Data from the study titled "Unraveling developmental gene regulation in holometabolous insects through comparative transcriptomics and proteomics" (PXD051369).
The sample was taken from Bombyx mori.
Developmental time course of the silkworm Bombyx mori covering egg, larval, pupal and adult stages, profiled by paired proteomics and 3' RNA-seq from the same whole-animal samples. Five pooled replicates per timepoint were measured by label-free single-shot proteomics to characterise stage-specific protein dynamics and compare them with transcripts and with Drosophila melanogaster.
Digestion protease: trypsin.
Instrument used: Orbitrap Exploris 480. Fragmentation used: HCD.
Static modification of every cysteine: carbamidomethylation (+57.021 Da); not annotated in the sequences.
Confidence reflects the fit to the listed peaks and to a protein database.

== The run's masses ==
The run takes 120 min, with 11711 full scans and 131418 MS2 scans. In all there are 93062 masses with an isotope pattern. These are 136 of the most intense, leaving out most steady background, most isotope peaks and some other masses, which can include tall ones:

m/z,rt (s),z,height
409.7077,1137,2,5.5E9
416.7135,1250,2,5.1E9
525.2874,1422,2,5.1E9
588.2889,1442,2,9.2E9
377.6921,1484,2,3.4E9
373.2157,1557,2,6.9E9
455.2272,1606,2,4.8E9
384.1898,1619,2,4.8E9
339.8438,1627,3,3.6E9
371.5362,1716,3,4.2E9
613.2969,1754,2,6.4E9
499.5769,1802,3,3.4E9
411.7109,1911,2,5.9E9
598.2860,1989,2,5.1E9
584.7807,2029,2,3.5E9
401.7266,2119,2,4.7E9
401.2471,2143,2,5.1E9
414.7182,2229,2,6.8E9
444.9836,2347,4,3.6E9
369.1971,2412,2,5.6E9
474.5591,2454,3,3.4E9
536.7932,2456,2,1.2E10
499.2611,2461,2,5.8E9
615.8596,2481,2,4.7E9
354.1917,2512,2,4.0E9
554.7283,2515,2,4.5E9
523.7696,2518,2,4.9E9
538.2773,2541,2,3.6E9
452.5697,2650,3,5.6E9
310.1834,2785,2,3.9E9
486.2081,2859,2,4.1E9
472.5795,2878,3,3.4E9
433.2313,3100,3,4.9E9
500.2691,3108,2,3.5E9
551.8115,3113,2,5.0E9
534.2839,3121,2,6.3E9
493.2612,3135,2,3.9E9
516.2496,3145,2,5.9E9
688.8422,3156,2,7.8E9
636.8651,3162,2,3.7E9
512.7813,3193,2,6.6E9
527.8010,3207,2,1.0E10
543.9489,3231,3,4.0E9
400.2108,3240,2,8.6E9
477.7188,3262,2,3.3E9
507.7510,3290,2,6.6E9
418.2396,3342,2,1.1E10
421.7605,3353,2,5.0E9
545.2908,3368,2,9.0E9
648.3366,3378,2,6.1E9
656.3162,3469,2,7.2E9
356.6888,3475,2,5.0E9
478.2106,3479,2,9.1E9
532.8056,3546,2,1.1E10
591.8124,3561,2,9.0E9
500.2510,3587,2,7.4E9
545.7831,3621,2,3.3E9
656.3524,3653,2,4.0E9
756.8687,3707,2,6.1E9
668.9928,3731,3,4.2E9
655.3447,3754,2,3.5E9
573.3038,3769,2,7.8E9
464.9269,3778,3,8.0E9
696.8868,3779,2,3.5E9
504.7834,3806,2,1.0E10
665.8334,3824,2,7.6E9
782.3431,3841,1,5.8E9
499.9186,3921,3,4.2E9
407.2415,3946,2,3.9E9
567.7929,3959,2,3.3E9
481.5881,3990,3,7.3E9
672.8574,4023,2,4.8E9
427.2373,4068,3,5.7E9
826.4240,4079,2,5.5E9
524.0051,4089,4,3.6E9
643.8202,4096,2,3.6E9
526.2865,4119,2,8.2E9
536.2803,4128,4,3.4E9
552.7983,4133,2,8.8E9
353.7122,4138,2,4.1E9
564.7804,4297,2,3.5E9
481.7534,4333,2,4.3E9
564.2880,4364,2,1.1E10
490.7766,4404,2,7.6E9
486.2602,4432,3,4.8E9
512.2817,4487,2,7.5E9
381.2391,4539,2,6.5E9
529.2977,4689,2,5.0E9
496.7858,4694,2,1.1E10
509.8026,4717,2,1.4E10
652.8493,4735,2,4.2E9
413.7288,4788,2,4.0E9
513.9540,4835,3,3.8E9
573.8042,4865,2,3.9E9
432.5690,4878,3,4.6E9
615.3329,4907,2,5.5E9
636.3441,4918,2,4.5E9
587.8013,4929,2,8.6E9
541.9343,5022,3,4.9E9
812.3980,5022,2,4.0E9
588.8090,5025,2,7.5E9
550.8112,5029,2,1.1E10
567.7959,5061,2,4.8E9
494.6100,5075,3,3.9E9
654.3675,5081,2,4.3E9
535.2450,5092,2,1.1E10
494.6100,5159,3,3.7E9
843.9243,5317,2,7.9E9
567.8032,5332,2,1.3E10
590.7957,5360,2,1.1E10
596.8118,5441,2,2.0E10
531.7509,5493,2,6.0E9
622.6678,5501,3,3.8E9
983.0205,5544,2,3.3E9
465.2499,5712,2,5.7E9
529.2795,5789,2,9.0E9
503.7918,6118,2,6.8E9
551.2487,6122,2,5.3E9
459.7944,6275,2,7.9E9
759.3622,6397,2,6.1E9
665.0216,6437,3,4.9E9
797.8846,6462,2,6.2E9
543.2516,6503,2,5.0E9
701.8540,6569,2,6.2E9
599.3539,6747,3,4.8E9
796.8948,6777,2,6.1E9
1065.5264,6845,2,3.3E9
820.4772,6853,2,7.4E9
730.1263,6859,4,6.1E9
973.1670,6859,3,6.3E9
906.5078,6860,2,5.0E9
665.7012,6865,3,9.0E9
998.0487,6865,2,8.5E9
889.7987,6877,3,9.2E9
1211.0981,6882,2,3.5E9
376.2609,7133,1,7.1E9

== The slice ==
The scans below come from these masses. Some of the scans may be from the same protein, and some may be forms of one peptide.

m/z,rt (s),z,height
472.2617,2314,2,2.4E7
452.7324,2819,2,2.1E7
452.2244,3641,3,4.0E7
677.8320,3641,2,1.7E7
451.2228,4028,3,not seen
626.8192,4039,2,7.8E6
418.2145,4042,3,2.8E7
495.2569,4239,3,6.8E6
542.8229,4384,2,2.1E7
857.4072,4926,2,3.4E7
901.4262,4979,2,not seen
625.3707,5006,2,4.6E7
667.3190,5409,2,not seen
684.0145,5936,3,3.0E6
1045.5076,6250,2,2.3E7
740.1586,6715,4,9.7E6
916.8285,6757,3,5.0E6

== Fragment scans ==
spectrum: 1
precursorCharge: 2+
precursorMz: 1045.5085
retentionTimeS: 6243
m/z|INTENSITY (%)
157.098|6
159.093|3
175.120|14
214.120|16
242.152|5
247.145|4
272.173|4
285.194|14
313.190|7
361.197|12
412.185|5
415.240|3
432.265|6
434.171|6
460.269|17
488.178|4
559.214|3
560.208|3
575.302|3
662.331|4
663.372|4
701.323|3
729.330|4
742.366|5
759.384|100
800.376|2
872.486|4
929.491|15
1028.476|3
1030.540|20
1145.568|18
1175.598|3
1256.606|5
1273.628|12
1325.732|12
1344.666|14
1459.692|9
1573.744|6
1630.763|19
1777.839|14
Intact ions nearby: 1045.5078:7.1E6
Putative peptide: GVGVFGNDAQDTGIPSDVWR
Posterior probability: 0.99
Source protein: Methionine--tRNA ligase, cytoplasmic (BmMRS, A0A0D6A6H2)
Fragment assignments:
mz,ion
175.120,y1
460.269,y3
575.302,y4
662.331,y5
759.384,y6
929.491,y8
1030.540,y9
1145.568,y10
1273.628,y11
1344.666,y12
1459.692,y13
1573.744,y14
1777.839,y16
157.098,b2
214.120,b3
313.190,b4
1256.606,y11-NH3
729.330,b8-NH3
285.194,a4
247.145,internal VF
434.171,internal FGND
159.093,imm(W)

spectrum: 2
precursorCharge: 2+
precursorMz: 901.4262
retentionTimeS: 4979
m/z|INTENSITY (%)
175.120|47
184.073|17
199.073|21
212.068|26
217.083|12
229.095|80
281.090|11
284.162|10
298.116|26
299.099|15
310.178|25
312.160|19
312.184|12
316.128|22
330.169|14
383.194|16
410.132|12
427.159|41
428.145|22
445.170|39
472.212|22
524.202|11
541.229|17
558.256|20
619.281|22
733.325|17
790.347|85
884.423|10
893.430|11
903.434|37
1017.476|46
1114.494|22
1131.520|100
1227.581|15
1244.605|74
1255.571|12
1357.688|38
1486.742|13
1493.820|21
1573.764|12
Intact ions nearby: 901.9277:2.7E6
Putative peptide: NNSELLNNLGNFCHR
Posterior probability: 0.99
Source protein: Methionine--tRNA ligase, cytoplasmic (BmMRS, A0A0D6A6H2)
Fragment assignments:
mz,ion
175.120,y1
312.184,y2
472.212,y3
619.281,y4
733.325,y5
790.347,y6
903.434,y7
1017.476,y8
1131.520,y9
1244.605,y10
1357.688,y11
1486.742,y12
1573.764,y13
229.095,b2
316.128,b3
445.170,b4
558.256,b5
1114.494,y9-NH3
1227.581,y10-NH3
212.068,b2-NH3
298.116,b3-H2O
299.099,b3-NH3
427.159,b4-H2O
428.145,b4-NH3
541.229,b5-NH3
199.073,internal SE-H2O
217.083,internal SE
312.160,internal SEL-H2O
330.169,internal SEL

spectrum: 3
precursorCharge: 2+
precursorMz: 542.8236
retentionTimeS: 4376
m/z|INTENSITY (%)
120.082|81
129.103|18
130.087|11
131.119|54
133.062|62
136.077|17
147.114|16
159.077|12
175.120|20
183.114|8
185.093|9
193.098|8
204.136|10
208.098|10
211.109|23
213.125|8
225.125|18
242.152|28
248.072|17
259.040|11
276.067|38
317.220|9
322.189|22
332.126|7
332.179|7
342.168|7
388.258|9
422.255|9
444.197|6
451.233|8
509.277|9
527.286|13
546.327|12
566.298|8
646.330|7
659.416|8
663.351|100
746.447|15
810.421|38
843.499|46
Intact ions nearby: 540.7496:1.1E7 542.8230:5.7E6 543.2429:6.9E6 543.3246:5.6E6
Putative peptide: LQPSLSAALGK
Posterior probability: 0.99
Source protein: Methionine--tRNA ligase, cytoplasmic (BmMRS, A0A0D6A6H2)
Fragment assignments:
mz,ion
147.114,y1
204.136,y2
317.220,y3
388.258,y4
546.327,y6
659.416,y7
746.447,y8
843.499,y9
422.255,y9++
242.152,b2
129.103,y1-H2O
130.087,y1-NH3
225.125,b2-NH3
527.286,internal PSLSAA

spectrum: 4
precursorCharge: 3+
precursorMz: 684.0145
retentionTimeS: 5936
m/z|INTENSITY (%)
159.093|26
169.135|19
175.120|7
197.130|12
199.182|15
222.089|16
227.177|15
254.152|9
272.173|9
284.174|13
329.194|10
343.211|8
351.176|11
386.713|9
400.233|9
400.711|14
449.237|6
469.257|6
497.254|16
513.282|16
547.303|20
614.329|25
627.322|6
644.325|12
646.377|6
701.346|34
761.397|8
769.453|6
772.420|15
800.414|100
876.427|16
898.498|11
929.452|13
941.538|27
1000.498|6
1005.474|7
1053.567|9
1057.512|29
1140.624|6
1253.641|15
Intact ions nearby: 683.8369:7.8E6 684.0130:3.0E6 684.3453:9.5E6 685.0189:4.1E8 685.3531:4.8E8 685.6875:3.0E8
Putative peptide: KVEIVEAEFEDDVFAGPR
Posterior probability: 0.99
Source protein: Methionine--tRNA ligase, cytoplasmic (BmMRS, A0A0D6A6H2)
Fragment assignments:
mz,ion
175.120,y1
272.173,y2
329.194,y3
400.233,y4
547.303,y5
646.377,y6
761.397,y7
876.427,y8
1005.474,y9
769.453,b7
898.498,b8
929.452,b17-H2O++

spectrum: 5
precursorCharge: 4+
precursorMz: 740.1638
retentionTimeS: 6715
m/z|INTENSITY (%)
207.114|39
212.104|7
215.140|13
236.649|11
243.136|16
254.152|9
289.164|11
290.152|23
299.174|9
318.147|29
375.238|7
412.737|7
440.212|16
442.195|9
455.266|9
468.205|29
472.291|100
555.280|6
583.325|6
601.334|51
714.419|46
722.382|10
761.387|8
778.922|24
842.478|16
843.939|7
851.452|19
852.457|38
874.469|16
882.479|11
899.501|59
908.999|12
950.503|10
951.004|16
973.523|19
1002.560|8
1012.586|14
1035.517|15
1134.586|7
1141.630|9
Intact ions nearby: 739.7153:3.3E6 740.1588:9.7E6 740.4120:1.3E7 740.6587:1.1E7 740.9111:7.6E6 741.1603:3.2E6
Putative peptide: VCAHPPVLKPSEQLFIELGQLEPSLR
Posterior probability: 0.90
Source protein: Methionine--tRNA ligase, cytoplasmic (BmMRS, A0A0D6A6H2)
Fragment assignments:
mz,ion
375.238,y3
472.291,y4
236.649,y4++
601.334,y5
714.419,y6
842.478,y7
899.501,y8
1012.586,y9
1141.630,y10
468.205,b4
761.387,b7
874.469,b8
1002.560,b9
722.382,b13++
778.922,b14++
852.457,b15++
908.999,b16++
973.523,b17++
455.266,y4-NH3
583.325,y5-H2O
412.737,y7-H2O++
882.479,y8-NH3
843.939,b15-NH3++
440.212,a4
215.140,internal IE-CO
243.136,internal IE
299.174,internal LGQ
442.195,internal PSEQ
555.280,internal PSEQL

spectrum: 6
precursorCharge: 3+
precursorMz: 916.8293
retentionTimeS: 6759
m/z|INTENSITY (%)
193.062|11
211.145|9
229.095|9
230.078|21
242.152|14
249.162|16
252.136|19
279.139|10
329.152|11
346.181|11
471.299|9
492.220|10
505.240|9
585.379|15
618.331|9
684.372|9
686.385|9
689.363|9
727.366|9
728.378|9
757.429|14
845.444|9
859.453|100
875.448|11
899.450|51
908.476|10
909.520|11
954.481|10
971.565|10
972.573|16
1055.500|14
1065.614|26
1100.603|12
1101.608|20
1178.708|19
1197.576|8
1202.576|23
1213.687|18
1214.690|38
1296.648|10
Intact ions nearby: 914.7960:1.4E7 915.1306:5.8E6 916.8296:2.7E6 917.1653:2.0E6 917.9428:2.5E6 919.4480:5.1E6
Putative peptide: DNVPFHVVM(+15.99)FPATVLGVNEGHLLVK
Posterior probability: 0.90
Source protein: Methionine--tRNA ligase, cytoplasmic (BmMRS, A0A0D6A6H2)
Fragment assignments:
mz,ion
909.520,y8
1065.614,y10
1178.708,y11
230.078,b2
329.152,b3
908.476,b8
1055.500,b9
1202.576,b10
727.366,b13-H2O++
346.181,internal VVM(+15.99)
Probable co-eluting peptide: IYNNILETIGDTPLVR [z=2] - y5 585.379, b5 618.331, y7 757.429, y9 971.565, y10 1100.603, y11 1213.687

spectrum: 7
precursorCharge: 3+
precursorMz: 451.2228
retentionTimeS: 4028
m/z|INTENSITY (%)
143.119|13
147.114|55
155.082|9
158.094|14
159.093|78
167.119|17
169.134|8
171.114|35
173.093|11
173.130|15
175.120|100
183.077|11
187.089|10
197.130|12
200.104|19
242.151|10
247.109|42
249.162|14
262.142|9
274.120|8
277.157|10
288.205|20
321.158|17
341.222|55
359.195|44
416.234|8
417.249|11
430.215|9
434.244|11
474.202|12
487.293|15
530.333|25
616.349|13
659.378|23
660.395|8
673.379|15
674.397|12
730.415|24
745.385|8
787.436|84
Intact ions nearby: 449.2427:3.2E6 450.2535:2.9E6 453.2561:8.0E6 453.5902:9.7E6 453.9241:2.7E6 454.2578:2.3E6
Putative peptide: QYEAWWKPDK as its M+1 isotope
Posterior probability: 0.99
Source protein: Methionine--tRNA ligase, cytoplasmic (BmMRS, A0A0D6A6H2)
Fragment assignments:
mz,ion
147.114,y1
262.142,y2
359.195,y3
487.293,y4
673.379,y5
274.120,b2-H2O
474.202,b4-H2O
159.093,imm(W)

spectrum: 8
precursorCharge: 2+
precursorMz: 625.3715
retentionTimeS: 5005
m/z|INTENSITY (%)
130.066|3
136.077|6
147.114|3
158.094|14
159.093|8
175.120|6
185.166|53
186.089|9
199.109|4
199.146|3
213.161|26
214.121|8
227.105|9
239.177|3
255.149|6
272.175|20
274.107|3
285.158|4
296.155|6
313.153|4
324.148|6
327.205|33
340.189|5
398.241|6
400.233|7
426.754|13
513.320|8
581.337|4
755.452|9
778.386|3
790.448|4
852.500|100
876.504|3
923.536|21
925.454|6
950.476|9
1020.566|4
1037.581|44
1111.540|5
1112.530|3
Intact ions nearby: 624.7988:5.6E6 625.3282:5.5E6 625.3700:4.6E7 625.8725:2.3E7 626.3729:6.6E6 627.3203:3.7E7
Putative peptide: LVNAPELLQPR
Posterior probability: 0.99
Source protein: Methionine--tRNA ligase, cytoplasmic (BmMRS, A0A0D6A6H2)
Fragment assignments:
mz,ion
175.120,y1
272.175,y2
400.233,y3
513.320,y4
755.452,y6
852.500,y7
426.754,y7++
923.536,y8
1037.581,y9
213.161,b2
327.205,b3
398.241,b4
158.094,y1-NH3
255.149,y2-NH3
185.166,a2
186.089,internal NA
199.109,internal PE-CO
214.121,internal VN
227.105,internal PE
285.158,internal VNA
340.189,internal PEL
581.337,internal PELLQ

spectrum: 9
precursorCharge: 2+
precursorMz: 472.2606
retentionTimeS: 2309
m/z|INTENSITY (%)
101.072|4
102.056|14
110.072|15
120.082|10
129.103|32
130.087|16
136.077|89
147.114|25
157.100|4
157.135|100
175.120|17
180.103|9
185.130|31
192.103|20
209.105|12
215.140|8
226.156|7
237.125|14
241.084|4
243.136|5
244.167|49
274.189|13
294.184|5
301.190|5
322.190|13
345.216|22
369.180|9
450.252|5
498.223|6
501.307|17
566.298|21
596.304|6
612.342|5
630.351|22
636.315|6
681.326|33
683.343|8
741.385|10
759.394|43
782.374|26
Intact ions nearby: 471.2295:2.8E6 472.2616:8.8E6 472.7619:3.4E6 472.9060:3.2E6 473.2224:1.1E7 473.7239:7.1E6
Putative peptide: ALEEGVTPK
Posterior probability: 0.99
Source protein: Methionine--tRNA ligase, cytoplasmic (BmMRS, A0A0D6A6H2)
Fragment assignments:
mz,ion
147.114,y1
244.167,y2
345.216,y3
501.307,y5
630.351,y6
759.394,y7
185.130,b2
129.103,y1-H2O
130.087,y1-NH3
226.156,y2-H2O
612.342,y6-H2O
741.385,y7-H2O
157.135,a2
157.100,internal GV
215.140,internal LE-CO
243.136,internal LE
102.056,imm(E)

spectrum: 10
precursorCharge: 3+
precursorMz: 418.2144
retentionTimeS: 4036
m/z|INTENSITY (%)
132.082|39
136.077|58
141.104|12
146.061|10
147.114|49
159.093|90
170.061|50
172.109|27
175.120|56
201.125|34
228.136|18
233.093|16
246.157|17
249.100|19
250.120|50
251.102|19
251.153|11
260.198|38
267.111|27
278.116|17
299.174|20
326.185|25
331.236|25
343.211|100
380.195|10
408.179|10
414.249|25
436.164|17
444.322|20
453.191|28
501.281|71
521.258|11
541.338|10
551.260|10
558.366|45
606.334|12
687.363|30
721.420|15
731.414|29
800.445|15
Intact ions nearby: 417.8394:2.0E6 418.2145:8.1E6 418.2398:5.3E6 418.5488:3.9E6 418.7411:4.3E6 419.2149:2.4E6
Putative peptide: WEHLWSAPAR
Posterior probability: 0.99
Source protein: Methionine--tRNA ligase, cytoplasmic (BmMRS, A0A0D6A6H2)
Fragment assignments:
mz,ion
175.120,y1
246.157,y2
343.211,y3
172.109,y3++
414.249,y4
501.281,y5
687.363,y6
800.445,y7
453.191,b3
326.185,y3-NH3
249.100,internal EH-H2O
251.153,internal HL
267.111,internal EH
380.195,internal EHL
159.093,imm(W)

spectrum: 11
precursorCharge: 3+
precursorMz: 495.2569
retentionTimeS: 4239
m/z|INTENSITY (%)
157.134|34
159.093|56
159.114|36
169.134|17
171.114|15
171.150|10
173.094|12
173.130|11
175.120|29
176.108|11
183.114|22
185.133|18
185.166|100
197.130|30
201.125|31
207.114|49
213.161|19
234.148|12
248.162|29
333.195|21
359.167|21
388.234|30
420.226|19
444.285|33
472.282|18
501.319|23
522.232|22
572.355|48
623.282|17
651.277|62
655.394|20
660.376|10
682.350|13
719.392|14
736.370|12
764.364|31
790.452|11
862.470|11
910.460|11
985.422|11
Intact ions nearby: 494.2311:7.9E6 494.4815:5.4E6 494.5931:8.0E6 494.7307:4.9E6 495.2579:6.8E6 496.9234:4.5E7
Putative peptide: RSDYELM(+15.99)ALVNR as its M+1 isotope
Posterior probability: 0.99
Source protein: Methionine--tRNA ligase, cytoplasmic (BmMRS, A0A0D6A6H2)
Fragment assignments:
mz,ion
175.120,y1
388.234,y3
501.319,y4
572.355,y5
719.392,y6
359.167,b3
522.232,b4
651.277,b5
764.364,b6
655.394,y6-CH4SO
623.282,a5
736.370,a6

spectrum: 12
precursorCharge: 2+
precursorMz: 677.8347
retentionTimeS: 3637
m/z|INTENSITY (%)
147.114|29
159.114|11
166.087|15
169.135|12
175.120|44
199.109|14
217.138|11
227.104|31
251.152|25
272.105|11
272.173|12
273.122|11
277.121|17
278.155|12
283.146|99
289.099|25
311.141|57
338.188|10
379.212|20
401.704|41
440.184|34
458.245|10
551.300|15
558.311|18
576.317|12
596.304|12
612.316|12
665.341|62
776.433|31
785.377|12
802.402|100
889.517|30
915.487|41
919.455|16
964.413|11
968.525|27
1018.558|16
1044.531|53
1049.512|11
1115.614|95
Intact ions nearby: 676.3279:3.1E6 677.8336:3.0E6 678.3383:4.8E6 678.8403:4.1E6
Putative peptide: YFEIHNNVYR
Posterior probability: 0.99
Source protein: Methionine--tRNA ligase, cytoplasmic (BmMRS, A0A0D6A6H2)
Fragment assignments:
mz,ion
175.120,y1
338.188,y2
551.300,y4
665.341,y5
802.402,y6
401.704,y6++
915.487,y7
458.245,y7++
1044.531,y8
596.304,y9++
311.141,b2
440.184,b3
785.377,y6-NH3
283.146,a2
251.152,internal IH
277.121,internal FE

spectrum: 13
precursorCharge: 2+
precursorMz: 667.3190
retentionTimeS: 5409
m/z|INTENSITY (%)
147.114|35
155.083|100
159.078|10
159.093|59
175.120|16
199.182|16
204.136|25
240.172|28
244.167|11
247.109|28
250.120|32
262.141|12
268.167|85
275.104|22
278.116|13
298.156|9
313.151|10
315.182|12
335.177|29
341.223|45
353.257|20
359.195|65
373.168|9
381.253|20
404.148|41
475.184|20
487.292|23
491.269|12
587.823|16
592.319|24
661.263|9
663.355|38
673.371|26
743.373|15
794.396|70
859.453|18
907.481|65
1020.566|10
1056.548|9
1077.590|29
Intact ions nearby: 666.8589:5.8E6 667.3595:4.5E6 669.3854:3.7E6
Putative peptide: (-17.03)-QYEAWWKPDK
Posterior probability: 0.99
Source protein: Methionine--tRNA ligase, cytoplasmic (BmMRS, A0A0D6A6H2)
Fragment assignments:
mz,ion
147.114,y1
262.141,y2
359.195,y3
487.292,y4
673.371,y5
859.453,y6
275.104,b2
404.148,b3
475.184,b4
661.263,b5
247.109,a2
159.093,imm(W)

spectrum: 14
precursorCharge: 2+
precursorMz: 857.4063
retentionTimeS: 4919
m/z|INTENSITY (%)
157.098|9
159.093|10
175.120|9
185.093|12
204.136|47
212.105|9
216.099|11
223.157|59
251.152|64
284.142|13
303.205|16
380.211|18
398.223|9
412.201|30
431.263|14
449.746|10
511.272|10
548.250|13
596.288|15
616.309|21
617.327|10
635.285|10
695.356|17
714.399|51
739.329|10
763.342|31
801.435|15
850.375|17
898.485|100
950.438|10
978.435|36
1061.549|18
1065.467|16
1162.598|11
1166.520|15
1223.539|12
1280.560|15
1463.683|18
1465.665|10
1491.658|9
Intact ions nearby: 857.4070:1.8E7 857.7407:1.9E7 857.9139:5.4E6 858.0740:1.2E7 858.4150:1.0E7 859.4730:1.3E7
Putative peptide: HLFATEYLNYEEGK
Posterior probability: 0.50
Next best: something else, probability 0.50
Source protein: Methionine--tRNA ligase, cytoplasmic (BmMRS, A0A0D6A6H2), if the peptide is right
Fragment assignments:
mz,ion
204.136,y2
739.329,y6
1463.683,y12
251.152,b2
398.223,b3
380.211,b3-H2O
223.157,a2

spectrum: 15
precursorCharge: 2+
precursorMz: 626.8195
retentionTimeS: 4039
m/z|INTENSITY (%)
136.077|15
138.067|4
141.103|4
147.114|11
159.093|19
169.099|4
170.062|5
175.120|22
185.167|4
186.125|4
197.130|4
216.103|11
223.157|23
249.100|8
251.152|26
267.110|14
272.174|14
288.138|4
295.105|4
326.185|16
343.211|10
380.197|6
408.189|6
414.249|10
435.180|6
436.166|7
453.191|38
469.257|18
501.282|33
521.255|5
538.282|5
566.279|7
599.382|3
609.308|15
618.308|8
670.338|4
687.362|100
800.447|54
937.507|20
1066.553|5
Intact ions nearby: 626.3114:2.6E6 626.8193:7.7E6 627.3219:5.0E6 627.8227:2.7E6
Same neutral mass as scan 10, at another charge and at about the same time. Recurring here: that scan's b3, y1, y3, y4, y5, y6 and y7.
Putative peptide: WEHLWSAPAR
Posterior probability: 0.99
Source protein: Methionine--tRNA ligase, cytoplasmic (BmMRS, A0A0D6A6H2)
Fragment assignments:
mz,ion
175.120,y1
343.211,y3
414.249,y4
501.282,y5
687.362,y6
800.447,y7
937.507,y8
469.257,y8++
1066.553,y9
453.191,b3
566.279,b4
326.185,y3-NH3
670.338,y6-NH3
435.180,b3-H2O
288.138,a2
538.282,a4
618.308,precursor-NH3++
141.103,internal AP-CO
169.099,internal AP
223.157,internal HL-CO
249.100,internal EH-H2O
251.152,internal HL
267.110,internal EH
380.197,internal EHL
159.093,imm(W)

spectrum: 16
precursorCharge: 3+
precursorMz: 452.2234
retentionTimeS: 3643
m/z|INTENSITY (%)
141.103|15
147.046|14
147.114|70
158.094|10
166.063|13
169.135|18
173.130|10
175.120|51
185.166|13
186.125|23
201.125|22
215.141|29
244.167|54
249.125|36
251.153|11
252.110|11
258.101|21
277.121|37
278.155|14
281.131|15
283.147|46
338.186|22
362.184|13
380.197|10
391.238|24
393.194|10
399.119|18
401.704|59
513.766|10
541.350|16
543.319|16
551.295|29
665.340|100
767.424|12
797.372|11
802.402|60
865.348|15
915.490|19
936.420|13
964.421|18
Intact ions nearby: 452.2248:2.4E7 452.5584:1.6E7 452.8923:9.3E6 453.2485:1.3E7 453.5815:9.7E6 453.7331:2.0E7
Same neutral mass as scan 12, in a different charge state and at about the same time. Shared peaks include scan 12's y1, y2, y4, y5, y6, y6++ and y7.
Putative peptide: YFEIHNNVYR
Posterior probability: 0.99
Source protein: Methionine--tRNA ligase, cytoplasmic (BmMRS, A0A0D6A6H2)
Fragment assignments:
mz,ion
175.120,y1
338.186,y2
551.295,y4
665.340,y5
802.402,y6
401.704,y6++
915.490,y7
158.094,y1-NH3
393.194,y6-NH3++
513.766,y8-H2O++
283.147,a2
249.125,internal FE-CO
251.153,internal IH
252.110,internal HN
277.121,internal FE
362.184,internal EIH-H2O
380.197,internal EIH

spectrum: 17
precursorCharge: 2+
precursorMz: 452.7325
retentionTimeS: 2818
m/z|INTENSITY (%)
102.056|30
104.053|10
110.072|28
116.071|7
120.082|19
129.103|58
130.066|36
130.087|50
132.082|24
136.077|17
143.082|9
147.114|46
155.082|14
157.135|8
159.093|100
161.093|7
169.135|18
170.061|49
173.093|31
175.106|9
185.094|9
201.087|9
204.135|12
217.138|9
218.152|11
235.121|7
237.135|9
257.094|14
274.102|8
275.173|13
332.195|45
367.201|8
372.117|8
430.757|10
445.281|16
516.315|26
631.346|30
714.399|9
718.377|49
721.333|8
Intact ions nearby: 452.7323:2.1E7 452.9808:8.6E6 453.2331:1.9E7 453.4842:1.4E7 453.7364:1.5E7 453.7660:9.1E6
Putative peptide: WSDAIGGAK
Posterior probability: 0.99
Source protein: Methionine--tRNA ligase, cytoplasmic (BmMRS, A0A0D6A6H2)
Fragment assignments:
mz,ion
147.114,y1
218.152,y2
275.173,y3
332.195,y4
445.281,y5
516.315,y6
631.346,y7
718.377,y8
129.103,y1-H2O
130.087,y1-NH3
159.093,imm(W)

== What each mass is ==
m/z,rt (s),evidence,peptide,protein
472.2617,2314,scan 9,ALEEGVTPK,BmMRS
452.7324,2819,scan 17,WSDAIGGAK,BmMRS
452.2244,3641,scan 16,YFEIHNNVYR,BmMRS
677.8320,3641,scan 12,YFEIHNNVYR,BmMRS
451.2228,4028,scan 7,QYEAWWKPDK as its M+1 isotope,BmMRS
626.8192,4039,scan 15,WEHLWSAPAR,BmMRS
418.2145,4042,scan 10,WEHLWSAPAR,BmMRS
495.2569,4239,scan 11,RSDYELM(+15.99)ALVNR as its M+1 isotope,BmMRS
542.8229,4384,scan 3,LQPSLSAALGK,BmMRS
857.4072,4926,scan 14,HLFATEYLNYEEGK (uncertain),"BmMRS, if the peptide is right"
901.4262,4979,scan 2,NNSELLNNLGNFCHR,BmMRS
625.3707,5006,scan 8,LVNAPELLQPR,BmMRS
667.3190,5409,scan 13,(-17.03)-QYEAWWKPDK,BmMRS
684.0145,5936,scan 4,KVEIVEAEFEDDVFAGPR,BmMRS
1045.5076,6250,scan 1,GVGVFGNDAQDTGIPSDVWR,BmMRS
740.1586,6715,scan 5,VCAHPPVLKPSEQLFIELGQLEPSLR,BmMRS
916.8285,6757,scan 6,DNVPFHVVM(+15.99)FPATVLGVNEGHLLVK,BmMRS

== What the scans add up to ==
- Scans 1, 2, 3, 4, 5, 6, 7, 8, 9, 10, 11, 12, 13, 15, 16 and 17: 13 peptides of Methionine--tRNA ligase, cytoplasmic (BmMRS, A0A0D6A6H2). These scans cover residues 25-42, 88-98, 164-172, 314-322, 328-337, 418-428, 431-456, 462-471, 527-536, 549-573, 593-612, 636-650 and 670-681 of its 1001 residues. Scan 14 may belong here too.